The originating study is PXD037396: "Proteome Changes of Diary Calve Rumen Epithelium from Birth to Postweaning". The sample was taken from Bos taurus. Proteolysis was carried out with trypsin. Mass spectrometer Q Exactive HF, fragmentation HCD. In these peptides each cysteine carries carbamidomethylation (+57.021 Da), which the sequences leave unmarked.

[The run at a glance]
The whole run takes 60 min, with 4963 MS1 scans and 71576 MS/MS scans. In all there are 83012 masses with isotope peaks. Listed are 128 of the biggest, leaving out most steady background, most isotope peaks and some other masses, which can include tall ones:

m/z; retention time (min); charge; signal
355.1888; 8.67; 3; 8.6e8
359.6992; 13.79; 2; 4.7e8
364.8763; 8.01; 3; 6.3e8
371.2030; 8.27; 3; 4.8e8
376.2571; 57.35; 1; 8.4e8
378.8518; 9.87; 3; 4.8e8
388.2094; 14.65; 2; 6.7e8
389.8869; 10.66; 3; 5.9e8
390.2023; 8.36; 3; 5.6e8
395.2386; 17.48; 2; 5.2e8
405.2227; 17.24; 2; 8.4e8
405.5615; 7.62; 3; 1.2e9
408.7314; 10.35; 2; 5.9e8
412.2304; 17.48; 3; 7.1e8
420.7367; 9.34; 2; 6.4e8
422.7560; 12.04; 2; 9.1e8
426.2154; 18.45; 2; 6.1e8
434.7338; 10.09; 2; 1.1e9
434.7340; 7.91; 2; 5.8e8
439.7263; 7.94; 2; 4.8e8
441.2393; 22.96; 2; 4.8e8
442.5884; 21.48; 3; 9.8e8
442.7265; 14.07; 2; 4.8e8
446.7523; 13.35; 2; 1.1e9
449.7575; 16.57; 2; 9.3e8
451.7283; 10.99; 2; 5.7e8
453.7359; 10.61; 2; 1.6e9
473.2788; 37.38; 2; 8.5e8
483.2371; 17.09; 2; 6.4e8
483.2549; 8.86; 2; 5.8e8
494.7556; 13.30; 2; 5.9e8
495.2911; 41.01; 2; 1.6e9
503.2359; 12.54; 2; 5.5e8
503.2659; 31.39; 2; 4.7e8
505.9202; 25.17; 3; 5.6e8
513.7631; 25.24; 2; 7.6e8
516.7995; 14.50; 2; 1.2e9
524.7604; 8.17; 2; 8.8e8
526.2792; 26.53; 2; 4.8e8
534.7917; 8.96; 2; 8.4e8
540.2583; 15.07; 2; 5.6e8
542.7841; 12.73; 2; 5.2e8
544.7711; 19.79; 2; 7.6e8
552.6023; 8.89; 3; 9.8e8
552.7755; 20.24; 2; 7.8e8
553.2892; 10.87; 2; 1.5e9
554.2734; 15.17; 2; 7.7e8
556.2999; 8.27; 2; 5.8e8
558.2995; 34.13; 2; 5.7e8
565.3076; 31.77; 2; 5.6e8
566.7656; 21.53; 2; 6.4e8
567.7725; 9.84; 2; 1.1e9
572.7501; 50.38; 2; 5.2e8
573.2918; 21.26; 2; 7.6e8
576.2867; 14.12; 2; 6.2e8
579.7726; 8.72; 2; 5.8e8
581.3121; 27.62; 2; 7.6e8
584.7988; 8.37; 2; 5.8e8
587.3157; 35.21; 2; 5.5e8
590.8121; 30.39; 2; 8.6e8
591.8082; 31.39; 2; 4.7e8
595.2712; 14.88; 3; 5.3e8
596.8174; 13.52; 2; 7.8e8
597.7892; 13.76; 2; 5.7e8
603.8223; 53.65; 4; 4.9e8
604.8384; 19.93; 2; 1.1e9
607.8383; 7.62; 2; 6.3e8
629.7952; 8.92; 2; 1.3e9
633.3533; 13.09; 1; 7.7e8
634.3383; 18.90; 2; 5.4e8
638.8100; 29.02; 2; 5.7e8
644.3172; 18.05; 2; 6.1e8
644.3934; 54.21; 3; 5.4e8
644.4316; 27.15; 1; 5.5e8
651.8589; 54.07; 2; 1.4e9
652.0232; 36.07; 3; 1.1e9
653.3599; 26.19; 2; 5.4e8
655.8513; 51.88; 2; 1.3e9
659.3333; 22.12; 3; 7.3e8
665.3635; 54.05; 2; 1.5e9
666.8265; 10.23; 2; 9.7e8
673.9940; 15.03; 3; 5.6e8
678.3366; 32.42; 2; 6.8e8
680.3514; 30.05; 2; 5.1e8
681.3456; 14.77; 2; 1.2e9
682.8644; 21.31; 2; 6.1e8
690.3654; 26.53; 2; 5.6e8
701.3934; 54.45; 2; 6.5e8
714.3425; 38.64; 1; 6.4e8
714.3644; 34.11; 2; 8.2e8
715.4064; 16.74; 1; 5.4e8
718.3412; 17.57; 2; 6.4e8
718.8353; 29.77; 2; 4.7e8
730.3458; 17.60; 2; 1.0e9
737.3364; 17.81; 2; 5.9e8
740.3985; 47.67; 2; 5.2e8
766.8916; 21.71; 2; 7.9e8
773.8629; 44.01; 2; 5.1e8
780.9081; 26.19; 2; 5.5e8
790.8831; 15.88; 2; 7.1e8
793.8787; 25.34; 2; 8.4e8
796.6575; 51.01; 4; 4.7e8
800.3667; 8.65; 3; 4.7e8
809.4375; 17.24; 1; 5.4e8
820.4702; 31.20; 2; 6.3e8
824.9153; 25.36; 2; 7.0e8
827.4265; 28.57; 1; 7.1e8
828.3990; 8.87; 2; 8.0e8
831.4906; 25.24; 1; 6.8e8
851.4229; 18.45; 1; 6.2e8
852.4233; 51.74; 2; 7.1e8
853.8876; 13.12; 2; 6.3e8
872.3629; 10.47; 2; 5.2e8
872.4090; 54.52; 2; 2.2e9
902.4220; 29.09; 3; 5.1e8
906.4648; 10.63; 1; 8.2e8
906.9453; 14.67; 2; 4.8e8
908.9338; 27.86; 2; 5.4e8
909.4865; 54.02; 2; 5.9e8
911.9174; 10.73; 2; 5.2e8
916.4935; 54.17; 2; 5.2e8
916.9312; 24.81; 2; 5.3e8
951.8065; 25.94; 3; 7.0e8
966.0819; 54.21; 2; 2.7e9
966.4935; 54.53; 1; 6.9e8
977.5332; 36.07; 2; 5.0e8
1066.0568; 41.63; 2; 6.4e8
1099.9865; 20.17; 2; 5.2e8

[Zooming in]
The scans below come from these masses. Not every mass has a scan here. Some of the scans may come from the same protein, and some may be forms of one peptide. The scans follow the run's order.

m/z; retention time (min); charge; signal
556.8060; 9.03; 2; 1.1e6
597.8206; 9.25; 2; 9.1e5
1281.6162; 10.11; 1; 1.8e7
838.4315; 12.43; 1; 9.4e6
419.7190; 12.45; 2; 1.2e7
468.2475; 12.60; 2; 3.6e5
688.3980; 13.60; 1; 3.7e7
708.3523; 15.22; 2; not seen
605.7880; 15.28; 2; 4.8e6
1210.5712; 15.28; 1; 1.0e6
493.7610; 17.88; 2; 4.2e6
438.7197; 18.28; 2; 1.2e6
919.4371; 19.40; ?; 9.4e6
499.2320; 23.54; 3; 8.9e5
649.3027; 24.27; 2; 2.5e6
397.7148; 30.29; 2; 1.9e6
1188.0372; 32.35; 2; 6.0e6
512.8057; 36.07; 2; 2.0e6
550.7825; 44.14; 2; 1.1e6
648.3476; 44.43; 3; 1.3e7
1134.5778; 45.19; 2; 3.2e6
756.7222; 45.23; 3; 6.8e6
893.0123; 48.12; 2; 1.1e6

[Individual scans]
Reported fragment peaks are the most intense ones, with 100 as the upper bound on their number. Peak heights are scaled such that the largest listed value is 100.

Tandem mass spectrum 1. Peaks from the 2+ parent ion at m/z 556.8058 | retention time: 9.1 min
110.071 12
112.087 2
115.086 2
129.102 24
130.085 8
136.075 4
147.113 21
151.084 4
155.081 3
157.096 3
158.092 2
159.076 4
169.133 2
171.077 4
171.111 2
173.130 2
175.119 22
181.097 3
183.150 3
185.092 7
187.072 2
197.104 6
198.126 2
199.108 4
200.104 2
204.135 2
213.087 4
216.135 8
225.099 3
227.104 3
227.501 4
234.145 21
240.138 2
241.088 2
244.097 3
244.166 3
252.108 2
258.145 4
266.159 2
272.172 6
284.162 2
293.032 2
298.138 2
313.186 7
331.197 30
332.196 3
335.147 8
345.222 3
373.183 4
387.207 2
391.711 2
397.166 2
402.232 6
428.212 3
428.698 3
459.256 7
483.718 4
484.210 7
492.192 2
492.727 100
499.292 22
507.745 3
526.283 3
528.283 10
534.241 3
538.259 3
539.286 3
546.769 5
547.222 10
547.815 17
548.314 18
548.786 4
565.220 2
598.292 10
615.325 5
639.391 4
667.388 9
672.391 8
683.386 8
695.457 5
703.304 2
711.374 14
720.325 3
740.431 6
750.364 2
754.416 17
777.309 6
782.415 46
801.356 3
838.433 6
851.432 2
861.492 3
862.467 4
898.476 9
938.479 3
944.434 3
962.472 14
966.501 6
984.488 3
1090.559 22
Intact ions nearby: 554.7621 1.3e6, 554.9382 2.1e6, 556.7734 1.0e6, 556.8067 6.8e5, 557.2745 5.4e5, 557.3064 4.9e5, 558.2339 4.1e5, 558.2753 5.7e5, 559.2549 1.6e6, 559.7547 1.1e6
Fragment matches: 112.087: imm. R-NH3 | 129.102: y1-H2O | 130.085: y1-NH3 | 147.113: y1 | 216.135: y2-H2O | 234.145: y2 | 313.186: y3-H2O | 331.197: y3 | 373.183: b3 | 391.711: b8++ | 402.232: y4 | 499.292: y10++ | 598.292: b6 | 683.386: a7 | 711.374: b7 | 740.431: y8 | 754.416: a8 | 782.415: b8 | 966.501: b10
Peptide candidates:
  DTRPGAIAPSK	99%

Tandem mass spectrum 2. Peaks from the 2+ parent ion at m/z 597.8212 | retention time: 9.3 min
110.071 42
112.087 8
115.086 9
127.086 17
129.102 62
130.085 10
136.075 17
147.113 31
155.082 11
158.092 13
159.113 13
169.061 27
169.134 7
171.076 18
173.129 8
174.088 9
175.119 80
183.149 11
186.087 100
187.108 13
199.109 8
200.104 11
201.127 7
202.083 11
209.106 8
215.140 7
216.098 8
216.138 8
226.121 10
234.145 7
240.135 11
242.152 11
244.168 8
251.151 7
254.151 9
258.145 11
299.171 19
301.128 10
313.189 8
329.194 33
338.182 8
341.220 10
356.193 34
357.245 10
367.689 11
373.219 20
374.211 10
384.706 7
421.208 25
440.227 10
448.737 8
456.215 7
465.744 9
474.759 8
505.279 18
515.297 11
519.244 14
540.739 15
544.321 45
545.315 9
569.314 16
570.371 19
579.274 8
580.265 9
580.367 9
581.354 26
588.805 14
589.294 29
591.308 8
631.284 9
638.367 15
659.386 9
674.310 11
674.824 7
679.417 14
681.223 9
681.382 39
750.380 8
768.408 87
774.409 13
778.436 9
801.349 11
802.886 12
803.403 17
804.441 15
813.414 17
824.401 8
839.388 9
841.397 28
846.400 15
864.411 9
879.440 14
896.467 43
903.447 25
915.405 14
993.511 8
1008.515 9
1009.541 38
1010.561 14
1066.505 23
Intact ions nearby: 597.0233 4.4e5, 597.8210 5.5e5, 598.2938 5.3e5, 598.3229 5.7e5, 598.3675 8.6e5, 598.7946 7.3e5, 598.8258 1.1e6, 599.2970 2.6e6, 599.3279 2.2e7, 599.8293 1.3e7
Fragment matches: 110.071: imm. H | 112.087: imm. R-NH3 | 158.092: a2 | 169.061: b2-NH3 | 175.119: y1 | 186.087: b2 | 299.171: b3 | 313.189: int. IQA | 374.211: y3 | 384.706: y7++ | 440.227: y8-NH3++ | 448.737: y8++ | 505.279: y9++ | 544.321: y5 | 569.314: y10++ | 681.382: y6 | 768.408: y7 | 879.440: y8-NH3 | 896.467: y8 | 1009.541: y9
Peptide candidates:
  GQLQSHGIQAR	99%

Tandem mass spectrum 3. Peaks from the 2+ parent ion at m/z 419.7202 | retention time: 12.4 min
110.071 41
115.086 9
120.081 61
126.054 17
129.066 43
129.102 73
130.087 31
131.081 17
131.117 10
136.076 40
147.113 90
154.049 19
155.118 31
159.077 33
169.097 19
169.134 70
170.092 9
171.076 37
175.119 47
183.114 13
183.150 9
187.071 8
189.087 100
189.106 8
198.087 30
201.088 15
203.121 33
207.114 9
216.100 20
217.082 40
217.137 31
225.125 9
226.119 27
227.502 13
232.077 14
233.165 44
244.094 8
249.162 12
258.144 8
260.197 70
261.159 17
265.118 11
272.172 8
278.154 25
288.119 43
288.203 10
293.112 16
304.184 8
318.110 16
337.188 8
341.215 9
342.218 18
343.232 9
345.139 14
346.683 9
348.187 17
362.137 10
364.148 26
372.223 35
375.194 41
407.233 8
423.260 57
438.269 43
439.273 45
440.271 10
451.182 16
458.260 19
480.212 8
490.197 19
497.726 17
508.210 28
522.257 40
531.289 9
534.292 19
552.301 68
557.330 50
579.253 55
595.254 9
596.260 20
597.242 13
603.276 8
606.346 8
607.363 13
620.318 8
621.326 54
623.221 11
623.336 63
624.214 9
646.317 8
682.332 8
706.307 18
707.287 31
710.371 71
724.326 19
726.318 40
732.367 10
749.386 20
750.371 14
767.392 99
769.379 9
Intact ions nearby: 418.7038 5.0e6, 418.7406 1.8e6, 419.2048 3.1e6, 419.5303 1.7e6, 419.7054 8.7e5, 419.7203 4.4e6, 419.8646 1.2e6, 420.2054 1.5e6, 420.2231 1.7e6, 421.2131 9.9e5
Fragment matches: 129.066: b2 | 129.102: y1-H2O | 130.087: y1-NH3 | 136.076: imm. Y | 147.113: y1 | 198.087: b3-H2O | 216.100: b3 | 260.197: y2 | 288.119: int. SAE | 345.139: int. GSAE | 346.683: y6-H2O++ | 364.148: int. AEY | 375.194: y7-H2O++ | 423.260: y3 | 451.182: int. SAEY | 534.292: y4-H2O | 552.301: y4 | 623.336: y5 | 710.371: y6 | 749.386: y7-H2O | 750.371: y7-NH3 | 767.392: y7
Peptide candidates:
  AGSAEYLK	99%

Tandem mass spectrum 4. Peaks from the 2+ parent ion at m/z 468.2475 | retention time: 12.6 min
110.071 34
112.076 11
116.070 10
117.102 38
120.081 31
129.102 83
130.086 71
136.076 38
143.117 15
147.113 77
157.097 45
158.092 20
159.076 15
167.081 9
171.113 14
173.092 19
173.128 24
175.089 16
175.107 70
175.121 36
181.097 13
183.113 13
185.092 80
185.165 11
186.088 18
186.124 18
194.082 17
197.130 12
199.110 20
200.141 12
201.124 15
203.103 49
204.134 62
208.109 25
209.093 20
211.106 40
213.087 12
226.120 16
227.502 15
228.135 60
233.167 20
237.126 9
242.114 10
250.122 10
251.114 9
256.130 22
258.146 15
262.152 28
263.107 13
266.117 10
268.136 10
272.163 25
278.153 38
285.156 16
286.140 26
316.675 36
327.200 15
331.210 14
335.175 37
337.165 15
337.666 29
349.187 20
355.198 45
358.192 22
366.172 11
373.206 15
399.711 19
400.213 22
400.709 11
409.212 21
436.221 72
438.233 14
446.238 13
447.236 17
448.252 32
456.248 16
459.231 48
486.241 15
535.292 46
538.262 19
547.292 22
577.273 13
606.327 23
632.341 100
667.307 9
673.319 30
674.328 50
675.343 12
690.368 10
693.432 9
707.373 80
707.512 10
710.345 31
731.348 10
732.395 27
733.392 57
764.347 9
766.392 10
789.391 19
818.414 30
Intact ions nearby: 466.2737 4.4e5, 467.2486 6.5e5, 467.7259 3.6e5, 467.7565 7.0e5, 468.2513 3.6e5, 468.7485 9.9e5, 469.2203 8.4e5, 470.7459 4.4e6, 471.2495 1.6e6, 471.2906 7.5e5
Fragment matches: 129.102: y1-H2O | 130.086: y1-NH3 | 147.113: y1 | 175.107: a2 | 185.092: b2-H2O | 203.103: b2 | 256.130: int. PSA | 258.146: int. SAV | 278.153: y2 | 286.140: b3-H2O | 316.675: y6++ | 355.198: int. PSAV | 358.192: y7-H2O++ | 409.212: y8-NH3++ | 486.241: int. PSAVM | 535.292: y5 | 632.341: y6 | 733.392: y7
Peptide candidates:
  TTTPSAVMK	99%

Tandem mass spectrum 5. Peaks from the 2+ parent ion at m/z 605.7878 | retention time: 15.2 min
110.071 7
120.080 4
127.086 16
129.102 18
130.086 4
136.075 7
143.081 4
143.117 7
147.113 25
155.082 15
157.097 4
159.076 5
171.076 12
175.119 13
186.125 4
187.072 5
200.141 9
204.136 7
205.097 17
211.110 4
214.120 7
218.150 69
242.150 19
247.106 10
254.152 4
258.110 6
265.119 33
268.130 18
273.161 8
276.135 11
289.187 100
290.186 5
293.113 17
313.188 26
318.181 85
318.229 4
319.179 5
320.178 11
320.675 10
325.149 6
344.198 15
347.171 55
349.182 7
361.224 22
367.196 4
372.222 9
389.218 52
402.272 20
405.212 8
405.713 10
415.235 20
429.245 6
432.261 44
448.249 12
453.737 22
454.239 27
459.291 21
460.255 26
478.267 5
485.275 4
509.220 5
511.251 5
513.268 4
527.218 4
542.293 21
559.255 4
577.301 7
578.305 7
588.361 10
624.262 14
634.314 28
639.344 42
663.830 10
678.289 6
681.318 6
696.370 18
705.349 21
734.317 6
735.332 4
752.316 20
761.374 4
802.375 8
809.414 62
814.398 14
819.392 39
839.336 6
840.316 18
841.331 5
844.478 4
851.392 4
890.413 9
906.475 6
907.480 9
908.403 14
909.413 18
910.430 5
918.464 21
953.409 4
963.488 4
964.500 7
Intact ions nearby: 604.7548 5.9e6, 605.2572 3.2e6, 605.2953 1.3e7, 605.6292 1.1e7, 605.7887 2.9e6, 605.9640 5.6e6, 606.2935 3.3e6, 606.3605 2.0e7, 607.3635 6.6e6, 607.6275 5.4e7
Fragment matches: 136.075: imm. Y | 175.119: y1 | 265.119: a2 | 293.113: b2 | 349.182: y3 | 448.249: y4 | 559.255: b5-H2O | 577.301: y5 | 634.314: y6 | 705.349: y7 | 802.375: y8-NH3 | 819.392: y8 | 918.464: y9
Peptide candidates:
  EYVNAGEVSSR	90%

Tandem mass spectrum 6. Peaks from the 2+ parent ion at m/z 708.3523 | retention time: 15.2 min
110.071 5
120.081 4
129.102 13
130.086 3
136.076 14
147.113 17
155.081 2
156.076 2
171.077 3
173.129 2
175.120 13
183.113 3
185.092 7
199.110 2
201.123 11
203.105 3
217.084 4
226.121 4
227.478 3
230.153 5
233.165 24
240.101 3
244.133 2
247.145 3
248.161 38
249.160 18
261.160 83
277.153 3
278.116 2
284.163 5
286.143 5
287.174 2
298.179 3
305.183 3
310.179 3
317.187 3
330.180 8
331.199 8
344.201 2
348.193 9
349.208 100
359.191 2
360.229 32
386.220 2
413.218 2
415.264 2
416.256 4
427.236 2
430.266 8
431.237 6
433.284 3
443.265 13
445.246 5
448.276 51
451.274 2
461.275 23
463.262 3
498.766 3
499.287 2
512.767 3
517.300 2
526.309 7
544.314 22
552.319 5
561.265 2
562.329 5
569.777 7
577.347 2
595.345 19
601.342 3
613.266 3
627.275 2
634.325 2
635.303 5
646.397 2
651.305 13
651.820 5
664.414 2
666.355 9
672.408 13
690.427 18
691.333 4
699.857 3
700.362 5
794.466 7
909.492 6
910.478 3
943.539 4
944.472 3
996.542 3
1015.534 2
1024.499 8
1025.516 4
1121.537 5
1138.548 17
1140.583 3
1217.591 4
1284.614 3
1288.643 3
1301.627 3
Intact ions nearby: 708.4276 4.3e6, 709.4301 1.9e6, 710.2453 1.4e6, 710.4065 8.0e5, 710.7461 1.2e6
Fragment matches: -
Peptide candidates: no confident match

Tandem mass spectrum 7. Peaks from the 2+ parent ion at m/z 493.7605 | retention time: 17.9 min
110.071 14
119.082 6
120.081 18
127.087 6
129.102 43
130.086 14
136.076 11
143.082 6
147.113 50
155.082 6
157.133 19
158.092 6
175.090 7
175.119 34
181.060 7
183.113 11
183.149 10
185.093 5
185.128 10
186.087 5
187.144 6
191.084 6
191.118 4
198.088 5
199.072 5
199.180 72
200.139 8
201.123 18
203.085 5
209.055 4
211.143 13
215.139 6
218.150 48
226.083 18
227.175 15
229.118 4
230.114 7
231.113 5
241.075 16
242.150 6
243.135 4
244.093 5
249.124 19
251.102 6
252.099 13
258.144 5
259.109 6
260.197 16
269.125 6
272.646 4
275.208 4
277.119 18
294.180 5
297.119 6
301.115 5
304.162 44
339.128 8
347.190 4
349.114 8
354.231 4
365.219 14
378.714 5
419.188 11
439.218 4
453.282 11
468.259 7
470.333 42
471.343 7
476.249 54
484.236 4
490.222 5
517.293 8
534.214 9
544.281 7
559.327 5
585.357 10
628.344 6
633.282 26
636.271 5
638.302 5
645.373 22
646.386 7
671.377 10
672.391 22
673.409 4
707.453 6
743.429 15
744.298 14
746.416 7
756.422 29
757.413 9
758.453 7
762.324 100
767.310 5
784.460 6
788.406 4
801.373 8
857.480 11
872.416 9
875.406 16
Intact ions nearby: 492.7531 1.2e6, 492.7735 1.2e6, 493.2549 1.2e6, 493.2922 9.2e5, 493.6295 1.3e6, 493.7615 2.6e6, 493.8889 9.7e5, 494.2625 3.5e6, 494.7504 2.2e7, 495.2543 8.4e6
Fragment matches: 129.102: y1-H2O | 130.086: y1-NH3 | 147.113: y1 | 226.083: b2-H2O | 244.093: b2 | 260.197: y2 | 297.119: b3-H2O | 470.333: y4 | 585.357: y5 | 672.391: y6 | 743.429: y7 | 857.480: y8
Peptide candidates:
  ENASDPLIK	99%

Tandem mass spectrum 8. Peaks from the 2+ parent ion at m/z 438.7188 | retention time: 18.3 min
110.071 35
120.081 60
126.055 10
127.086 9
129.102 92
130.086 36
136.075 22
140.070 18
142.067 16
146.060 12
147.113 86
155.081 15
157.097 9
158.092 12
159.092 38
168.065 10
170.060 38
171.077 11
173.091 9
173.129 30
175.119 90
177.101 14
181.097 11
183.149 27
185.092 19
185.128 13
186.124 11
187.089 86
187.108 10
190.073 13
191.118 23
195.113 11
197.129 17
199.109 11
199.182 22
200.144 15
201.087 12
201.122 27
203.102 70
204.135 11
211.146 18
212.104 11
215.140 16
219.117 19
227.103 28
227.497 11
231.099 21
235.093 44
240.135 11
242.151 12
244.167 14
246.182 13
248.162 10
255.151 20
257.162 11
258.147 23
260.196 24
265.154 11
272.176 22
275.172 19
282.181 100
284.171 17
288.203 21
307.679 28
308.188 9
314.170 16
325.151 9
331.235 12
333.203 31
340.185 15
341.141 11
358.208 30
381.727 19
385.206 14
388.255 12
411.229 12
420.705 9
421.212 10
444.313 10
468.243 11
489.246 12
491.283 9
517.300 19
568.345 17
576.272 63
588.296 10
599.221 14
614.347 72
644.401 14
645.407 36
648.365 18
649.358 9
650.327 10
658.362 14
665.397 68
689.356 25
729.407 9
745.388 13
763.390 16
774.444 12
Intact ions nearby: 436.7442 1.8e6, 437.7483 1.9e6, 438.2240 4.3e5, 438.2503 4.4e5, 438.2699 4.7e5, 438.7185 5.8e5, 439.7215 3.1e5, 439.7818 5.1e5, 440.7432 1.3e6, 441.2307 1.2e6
Fragment matches: 129.102: y1-H2O | 130.086: y1-NH3 | 147.113: y1 | 235.093: a2 | 257.162: y2-H2O | 258.147: y2-NH3 | 275.172: y2 | 307.679: y5++ | 388.255: y3 | 517.300: y4 | 614.347: y5 | 745.388: y6
Peptide candidates:
  MMPEIQK	99%

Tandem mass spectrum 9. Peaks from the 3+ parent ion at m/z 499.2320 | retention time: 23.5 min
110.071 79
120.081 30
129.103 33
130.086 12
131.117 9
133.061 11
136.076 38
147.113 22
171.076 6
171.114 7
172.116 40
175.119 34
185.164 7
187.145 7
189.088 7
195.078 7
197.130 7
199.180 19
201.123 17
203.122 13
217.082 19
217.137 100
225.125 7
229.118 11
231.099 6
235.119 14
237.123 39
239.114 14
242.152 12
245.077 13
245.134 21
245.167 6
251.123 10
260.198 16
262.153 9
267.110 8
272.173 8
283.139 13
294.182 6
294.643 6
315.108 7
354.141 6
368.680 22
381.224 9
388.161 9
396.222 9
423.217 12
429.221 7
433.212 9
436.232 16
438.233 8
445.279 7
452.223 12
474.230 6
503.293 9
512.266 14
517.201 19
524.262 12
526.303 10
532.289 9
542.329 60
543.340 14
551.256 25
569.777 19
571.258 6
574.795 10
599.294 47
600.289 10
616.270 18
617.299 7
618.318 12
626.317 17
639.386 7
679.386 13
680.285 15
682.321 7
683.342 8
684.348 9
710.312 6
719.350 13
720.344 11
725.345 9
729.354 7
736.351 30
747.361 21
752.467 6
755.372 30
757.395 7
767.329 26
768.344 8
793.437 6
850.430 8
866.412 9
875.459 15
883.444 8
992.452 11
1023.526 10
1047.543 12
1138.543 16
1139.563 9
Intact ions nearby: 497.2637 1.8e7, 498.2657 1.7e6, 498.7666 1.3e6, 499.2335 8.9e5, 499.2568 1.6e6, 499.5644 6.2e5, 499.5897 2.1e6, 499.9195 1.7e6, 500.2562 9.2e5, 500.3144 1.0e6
Fragment matches: 110.071: imm. H | 120.081: imm. F | 136.076: imm. Y | 175.119: y1 | 388.161: b3 | 436.232: y3 | 517.201: b4 | 551.256: y4 | 616.270: b5 | 729.354: b6 | 767.329: y6
Peptide candidates:
  YSHEVLSEDNFR	99%
Probable co-eluting peptide: MLLDSEQHPGQLK [z=3] - 147.113: y1 | 260.198: y2 | 445.279: y4 | 542.329: y5 | 679.386: y6 | 1023.526: y9 | 1138.543: y10

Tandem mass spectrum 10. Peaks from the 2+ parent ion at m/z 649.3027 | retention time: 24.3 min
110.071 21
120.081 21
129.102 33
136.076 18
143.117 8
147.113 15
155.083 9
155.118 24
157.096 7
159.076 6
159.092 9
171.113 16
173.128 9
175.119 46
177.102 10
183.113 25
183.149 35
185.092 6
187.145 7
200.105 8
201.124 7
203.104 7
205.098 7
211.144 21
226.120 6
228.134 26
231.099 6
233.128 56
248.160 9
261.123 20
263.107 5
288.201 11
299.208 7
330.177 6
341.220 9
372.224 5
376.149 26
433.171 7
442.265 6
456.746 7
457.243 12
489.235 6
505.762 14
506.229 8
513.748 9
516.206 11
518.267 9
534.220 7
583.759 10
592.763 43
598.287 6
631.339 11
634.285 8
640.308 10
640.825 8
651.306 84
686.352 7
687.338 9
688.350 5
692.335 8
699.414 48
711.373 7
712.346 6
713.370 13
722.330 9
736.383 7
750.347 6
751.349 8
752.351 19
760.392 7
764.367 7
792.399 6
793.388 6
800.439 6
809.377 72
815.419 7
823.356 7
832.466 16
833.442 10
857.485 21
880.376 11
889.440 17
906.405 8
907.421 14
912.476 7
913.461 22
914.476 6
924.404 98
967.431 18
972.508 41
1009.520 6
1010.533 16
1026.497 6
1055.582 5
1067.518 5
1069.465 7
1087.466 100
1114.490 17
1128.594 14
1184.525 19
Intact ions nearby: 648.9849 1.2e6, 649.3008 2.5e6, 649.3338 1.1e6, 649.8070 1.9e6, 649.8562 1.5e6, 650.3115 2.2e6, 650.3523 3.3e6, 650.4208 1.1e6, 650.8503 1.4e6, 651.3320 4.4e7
Fragment matches: 136.076: imm. Y | 175.119: y1 | 183.149: a2 | 211.144: b2 | 376.149: int. PYD | 433.171: int. PYDG | 489.235: b4 | 534.220: int. PYDGT | 583.759: y10-H2O++ | 592.763: y10++ | 634.285: y5-NH3 | 640.308: precursor-H2O++ | 651.306: y5 | 752.351: y6 | 809.377: y7 | 906.405: y8-H2O | 907.421: b8 | 924.404: y8 | 1069.465: y9-H2O | 1087.466: y9 | 1184.525: y10
Peptide candidates:
  LPYDGTPYSER	99%

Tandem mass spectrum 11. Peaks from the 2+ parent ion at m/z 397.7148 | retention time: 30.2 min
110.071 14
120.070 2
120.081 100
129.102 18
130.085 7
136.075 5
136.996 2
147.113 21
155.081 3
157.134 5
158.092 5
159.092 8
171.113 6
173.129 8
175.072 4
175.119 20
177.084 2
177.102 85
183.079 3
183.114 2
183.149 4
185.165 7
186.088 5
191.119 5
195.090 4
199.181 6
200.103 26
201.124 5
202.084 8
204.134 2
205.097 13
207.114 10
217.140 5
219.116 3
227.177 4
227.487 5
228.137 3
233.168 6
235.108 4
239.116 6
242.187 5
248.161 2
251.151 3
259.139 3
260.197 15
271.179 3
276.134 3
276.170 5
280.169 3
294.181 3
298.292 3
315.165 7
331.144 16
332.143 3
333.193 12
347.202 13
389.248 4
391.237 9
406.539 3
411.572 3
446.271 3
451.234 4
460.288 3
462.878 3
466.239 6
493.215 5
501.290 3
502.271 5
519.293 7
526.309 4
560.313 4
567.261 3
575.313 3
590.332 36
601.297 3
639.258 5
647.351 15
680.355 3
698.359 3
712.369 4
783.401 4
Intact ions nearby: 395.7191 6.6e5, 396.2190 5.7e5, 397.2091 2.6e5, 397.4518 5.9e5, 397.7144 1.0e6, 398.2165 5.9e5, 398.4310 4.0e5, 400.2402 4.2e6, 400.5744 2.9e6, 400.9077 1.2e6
Fragment matches: 120.081: imm. F | 129.102: y1-H2O | 130.085: y1-NH3 | 147.113: y1 | 177.102: a2 | 205.097: b2 | 276.134: b3 | 502.271: y4-NH3 | 519.293: y4 | 590.332: y5 | 647.351: y6
Peptide candidates:
  FGAESRK	25%
  none of these	75%

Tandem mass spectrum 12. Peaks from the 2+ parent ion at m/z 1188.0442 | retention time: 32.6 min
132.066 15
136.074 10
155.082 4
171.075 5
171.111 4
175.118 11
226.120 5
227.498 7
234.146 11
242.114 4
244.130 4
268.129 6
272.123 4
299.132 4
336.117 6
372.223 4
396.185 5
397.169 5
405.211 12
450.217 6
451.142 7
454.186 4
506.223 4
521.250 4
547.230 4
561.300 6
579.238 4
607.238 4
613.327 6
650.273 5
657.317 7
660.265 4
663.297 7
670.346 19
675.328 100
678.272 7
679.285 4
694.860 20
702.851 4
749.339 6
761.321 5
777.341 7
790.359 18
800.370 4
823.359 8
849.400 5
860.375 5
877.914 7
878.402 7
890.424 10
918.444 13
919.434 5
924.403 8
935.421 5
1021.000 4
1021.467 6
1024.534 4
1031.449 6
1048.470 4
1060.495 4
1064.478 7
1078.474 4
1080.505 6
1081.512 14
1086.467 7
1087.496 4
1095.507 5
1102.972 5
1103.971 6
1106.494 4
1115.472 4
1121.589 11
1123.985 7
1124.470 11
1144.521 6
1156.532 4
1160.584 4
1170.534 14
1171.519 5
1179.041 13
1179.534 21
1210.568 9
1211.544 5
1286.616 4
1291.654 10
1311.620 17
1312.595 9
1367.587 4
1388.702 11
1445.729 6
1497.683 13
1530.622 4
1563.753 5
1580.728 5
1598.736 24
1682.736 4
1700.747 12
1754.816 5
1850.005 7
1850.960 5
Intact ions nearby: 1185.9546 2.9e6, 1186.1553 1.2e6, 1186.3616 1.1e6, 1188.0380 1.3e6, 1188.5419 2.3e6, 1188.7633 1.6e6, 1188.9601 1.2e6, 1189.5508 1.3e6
Fragment matches: 136.074: imm. Y | 155.082: int. PG | 171.111: b2 | 226.120: int. PGA | 234.146: y2 | 244.130: int. KD | 272.123: int. DGV | 336.117: int. YGD | 450.217: y4 | 451.142: int. YGDD | 506.223: b5 | 521.250: y5 | 650.273: a7 | 657.317: y7-H2O | 660.265: b7-H2O | 675.328: y7 | 678.272: b7 | 749.339: y13++ | 777.341: b8 | 790.359: y8 | 849.400: y15++ | 860.375: b9-H2O | 877.914: y16++ | 878.402: b9 | 918.444: y9 | 935.421: y17++ | 1021.467: y19++ | 1064.478: b10 | 1081.512: y10 | 1102.972: y20++ | 1179.041: precursor-H2O++ | 1179.534: precursor-NH3++ | 1210.568: y11 | 1311.620: y12 | 1497.683: y13 | 1580.728: y14-H2O | 1598.736: y14 | 1682.736: b15-H2O | 1700.747: b15 | 1754.816: y16
Peptide candidates:
  VAYGDDGVTWTEYKDPGASESK	99%

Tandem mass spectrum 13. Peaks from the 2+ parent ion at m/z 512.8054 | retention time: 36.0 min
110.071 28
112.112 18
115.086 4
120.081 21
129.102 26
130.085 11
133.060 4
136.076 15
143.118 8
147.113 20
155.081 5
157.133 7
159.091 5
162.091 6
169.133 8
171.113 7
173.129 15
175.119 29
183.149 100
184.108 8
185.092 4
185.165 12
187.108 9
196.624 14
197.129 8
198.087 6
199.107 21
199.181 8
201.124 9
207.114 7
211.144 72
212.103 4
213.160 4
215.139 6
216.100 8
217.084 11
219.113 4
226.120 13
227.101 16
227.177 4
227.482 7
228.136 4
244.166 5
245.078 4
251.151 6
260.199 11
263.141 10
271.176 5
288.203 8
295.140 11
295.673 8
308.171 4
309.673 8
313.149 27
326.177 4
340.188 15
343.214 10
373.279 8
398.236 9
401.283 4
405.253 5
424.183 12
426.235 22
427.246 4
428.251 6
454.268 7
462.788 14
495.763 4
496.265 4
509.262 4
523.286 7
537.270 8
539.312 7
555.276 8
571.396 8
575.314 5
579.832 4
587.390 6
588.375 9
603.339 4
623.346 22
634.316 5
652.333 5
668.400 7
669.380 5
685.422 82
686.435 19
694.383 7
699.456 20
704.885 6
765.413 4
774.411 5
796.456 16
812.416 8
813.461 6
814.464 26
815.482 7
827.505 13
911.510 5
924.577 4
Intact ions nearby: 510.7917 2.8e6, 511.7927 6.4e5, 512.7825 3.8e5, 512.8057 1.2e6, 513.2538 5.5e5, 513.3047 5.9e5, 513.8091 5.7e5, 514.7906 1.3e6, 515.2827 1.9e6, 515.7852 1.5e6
Fragment matches: 175.119: y1 | 183.149: a2 | 211.144: b2 | 340.188: b3 | 343.214: y5++ | 668.400: y5-NH3 | 685.422: y5 | 694.383: b6 | 796.456: y6-H2O | 814.464: y6 | 911.510: y7
Peptide candidates:
  LPETPRRR	45%
  none of these	55%

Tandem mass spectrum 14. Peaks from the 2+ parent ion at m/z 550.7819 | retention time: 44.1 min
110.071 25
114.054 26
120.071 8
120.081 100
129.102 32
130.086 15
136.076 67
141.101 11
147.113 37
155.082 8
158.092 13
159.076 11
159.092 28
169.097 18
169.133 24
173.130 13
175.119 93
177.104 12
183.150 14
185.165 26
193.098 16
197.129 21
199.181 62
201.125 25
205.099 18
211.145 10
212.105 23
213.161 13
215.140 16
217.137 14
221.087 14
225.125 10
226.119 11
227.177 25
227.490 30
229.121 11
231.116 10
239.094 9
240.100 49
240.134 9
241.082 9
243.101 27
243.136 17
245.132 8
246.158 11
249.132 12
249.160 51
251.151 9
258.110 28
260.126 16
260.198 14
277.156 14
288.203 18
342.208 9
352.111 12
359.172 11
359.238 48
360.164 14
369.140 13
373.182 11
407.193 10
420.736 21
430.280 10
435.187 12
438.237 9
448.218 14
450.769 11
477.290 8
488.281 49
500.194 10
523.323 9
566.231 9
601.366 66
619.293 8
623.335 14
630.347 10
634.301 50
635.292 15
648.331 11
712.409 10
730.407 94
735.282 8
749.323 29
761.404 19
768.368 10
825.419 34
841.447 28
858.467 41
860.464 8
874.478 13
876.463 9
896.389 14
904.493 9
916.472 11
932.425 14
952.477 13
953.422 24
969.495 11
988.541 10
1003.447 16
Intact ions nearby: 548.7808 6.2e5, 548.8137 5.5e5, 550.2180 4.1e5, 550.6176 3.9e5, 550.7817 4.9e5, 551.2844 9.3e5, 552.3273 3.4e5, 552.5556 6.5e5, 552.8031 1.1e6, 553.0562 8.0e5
Fragment matches: 114.054: b1 | 158.092: y1-NH3 | 175.119: y1 | 243.101: b2 | 288.203: y2 | 359.238: y3 | 420.736: y7-H2O++ | 488.281: y4 | 500.194: b4 | 601.366: y5 | 730.407: y6 | 841.447: y7-NH3 | 858.467: y7 | 969.495: y8-H2O
Peptide candidates:
  [Acetyl]-AEQELEALR	99%

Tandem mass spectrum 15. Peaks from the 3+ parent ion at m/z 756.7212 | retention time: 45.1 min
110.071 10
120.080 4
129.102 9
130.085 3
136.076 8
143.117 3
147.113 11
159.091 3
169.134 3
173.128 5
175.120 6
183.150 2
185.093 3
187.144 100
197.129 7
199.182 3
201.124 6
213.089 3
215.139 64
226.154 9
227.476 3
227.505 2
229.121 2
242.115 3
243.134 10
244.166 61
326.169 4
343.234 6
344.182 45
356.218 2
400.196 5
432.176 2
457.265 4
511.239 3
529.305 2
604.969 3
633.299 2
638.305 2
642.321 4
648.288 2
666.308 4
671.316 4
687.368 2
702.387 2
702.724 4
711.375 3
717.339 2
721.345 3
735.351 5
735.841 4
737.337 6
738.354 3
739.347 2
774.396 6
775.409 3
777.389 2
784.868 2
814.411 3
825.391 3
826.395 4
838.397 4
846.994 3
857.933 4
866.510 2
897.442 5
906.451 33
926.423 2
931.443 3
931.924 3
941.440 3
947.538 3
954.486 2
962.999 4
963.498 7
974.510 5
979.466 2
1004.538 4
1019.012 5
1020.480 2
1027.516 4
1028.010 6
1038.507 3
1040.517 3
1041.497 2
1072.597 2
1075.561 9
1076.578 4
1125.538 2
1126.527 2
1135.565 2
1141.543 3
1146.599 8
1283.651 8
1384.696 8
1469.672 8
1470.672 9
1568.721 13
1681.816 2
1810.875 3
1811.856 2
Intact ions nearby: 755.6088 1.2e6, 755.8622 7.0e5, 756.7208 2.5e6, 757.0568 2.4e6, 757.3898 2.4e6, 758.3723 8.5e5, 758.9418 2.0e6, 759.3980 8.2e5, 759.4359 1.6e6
Fragment matches: 110.071: imm. H | 129.102: y1-H2O | 130.085: y1-NH3 | 147.113: y1 | 159.091: imm. W | 173.128: int. SL-CO | 185.093: int. PS | 187.144: a2 | 197.129: b2-H2O | 201.124: int. SL | 215.139: b2 | 226.154: y2-H2O | 229.121: int. EV | 242.115: int. PSG | 243.134: int. LE | 244.166: y2 | 326.169: b3-H2O | 343.234: y3 | 344.182: b3 | 356.218: int. LEL | 457.265: b4 | 529.305: y5 | 687.368: y7 | 774.396: y8 | 777.389: y15-NH3++ | 814.411: y16++ | 857.933: y17++ | 897.442: y18-H2O++ | 906.451: y18++ | 954.486: y19-NH3++ | 962.999: y19++ | 963.498: y19++ M+1 | 974.510: y10 | 1019.012: y20-NH3++ | 1027.516: y20++ | 1028.010: y20++ M+1 | 1075.561: y11 | 1146.599: y12 | 1283.651: y13 | 1384.696: y14
Peptide candidates:
  TLELPSGWTHATSLSSAGEVPK	99%

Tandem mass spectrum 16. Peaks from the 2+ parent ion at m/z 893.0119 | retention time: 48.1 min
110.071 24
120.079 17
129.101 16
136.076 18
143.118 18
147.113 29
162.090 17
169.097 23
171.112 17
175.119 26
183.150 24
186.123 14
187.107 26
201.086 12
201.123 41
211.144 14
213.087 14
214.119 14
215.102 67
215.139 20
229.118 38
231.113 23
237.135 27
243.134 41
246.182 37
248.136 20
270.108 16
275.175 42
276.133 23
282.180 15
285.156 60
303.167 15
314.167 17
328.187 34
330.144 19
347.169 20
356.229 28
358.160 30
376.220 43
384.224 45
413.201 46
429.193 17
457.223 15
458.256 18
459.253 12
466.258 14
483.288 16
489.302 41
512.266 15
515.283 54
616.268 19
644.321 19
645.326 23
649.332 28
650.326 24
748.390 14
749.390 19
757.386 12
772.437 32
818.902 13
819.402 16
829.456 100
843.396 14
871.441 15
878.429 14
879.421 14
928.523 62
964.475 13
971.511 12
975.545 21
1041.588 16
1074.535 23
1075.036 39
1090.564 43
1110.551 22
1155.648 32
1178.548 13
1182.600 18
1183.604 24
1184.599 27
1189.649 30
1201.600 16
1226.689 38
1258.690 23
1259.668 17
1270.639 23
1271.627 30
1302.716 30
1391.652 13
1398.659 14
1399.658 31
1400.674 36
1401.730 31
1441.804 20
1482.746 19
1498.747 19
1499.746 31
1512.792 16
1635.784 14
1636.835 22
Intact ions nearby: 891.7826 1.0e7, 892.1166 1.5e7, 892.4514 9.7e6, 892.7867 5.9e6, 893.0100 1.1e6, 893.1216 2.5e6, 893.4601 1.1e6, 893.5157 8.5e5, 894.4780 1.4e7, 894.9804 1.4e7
Fragment matches: 129.101: y1-H2O | 143.118: a2 | 147.113: y1 | 171.112: b2 | 275.175: y2 | 285.156: b3 | 356.229: a4 | 376.220: y3 | 384.224: b4 | 466.258: b5-NH3 | 483.288: b5 | 489.302: y4 | 975.545: y10 | 1090.564: y11 | 1189.649: y12 | 1302.716: y13
Peptide candidates:
  GLNVVLVDGTTGAVLTQK	99%

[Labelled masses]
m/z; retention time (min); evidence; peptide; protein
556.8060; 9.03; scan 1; DTRPGAIAPSK; KIAA1217 (A0A3Q1N716)
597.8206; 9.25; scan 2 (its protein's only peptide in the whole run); GQLQSHGIQAR; RBM10 (rests on one peptide)
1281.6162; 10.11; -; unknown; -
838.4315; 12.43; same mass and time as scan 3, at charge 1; AGSAEYLK; MFGE8
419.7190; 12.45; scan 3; AGSAEYLK; MFGE8
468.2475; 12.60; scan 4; TTTPSAVMK; STARD5
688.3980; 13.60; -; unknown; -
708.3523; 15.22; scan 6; unknown; -
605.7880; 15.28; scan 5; EYVNAGEVSSR; ZNF185
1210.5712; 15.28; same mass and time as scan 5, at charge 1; EYVNAGEVSSR; ZNF185
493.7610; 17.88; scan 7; ENASDPLIK; DHRS1
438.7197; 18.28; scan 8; MMPEIQK; 5'-nucleotidase (A0A3Q1MUV7)
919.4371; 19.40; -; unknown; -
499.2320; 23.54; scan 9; YSHEVLSEDNFR; ZC3HAV1
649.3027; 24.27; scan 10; LPYDGTPYSER; ZNF185
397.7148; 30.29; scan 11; FGAESRK (only a guess); CCDC92, if the peptide is right
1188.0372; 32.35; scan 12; VAYGDDGVTWTEYKDPGASESK; MFGE8
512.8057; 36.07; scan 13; LPETPRRR (only a guess); CCDC92, if the peptide is right
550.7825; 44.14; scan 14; [Acetyl]-AEQELEALR; PDCD5
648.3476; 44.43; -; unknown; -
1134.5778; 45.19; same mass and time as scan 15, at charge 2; TLELPSGWTHATSLSSAGEVPK; ZNF185
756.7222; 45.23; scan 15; TLELPSGWTHATSLSSAGEVPK; ZNF185
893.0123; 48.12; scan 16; GLNVVLVDGTTGAVLTQK; FAM3D

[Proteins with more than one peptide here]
- Scans 3 and 12: 2 peptides of Lactadherin (MFGE8, Q95114). These scans cover residues 188-195 and 361-382 of its 427 residues.
- Scans 5, 10 and 15: 3 peptides of Zinc finger protein 185 with LIM domain (ZNF185, A0A3Q1MPD6). These scans cover residues 55-76, 578-588 and 611-621 of its 687 residues.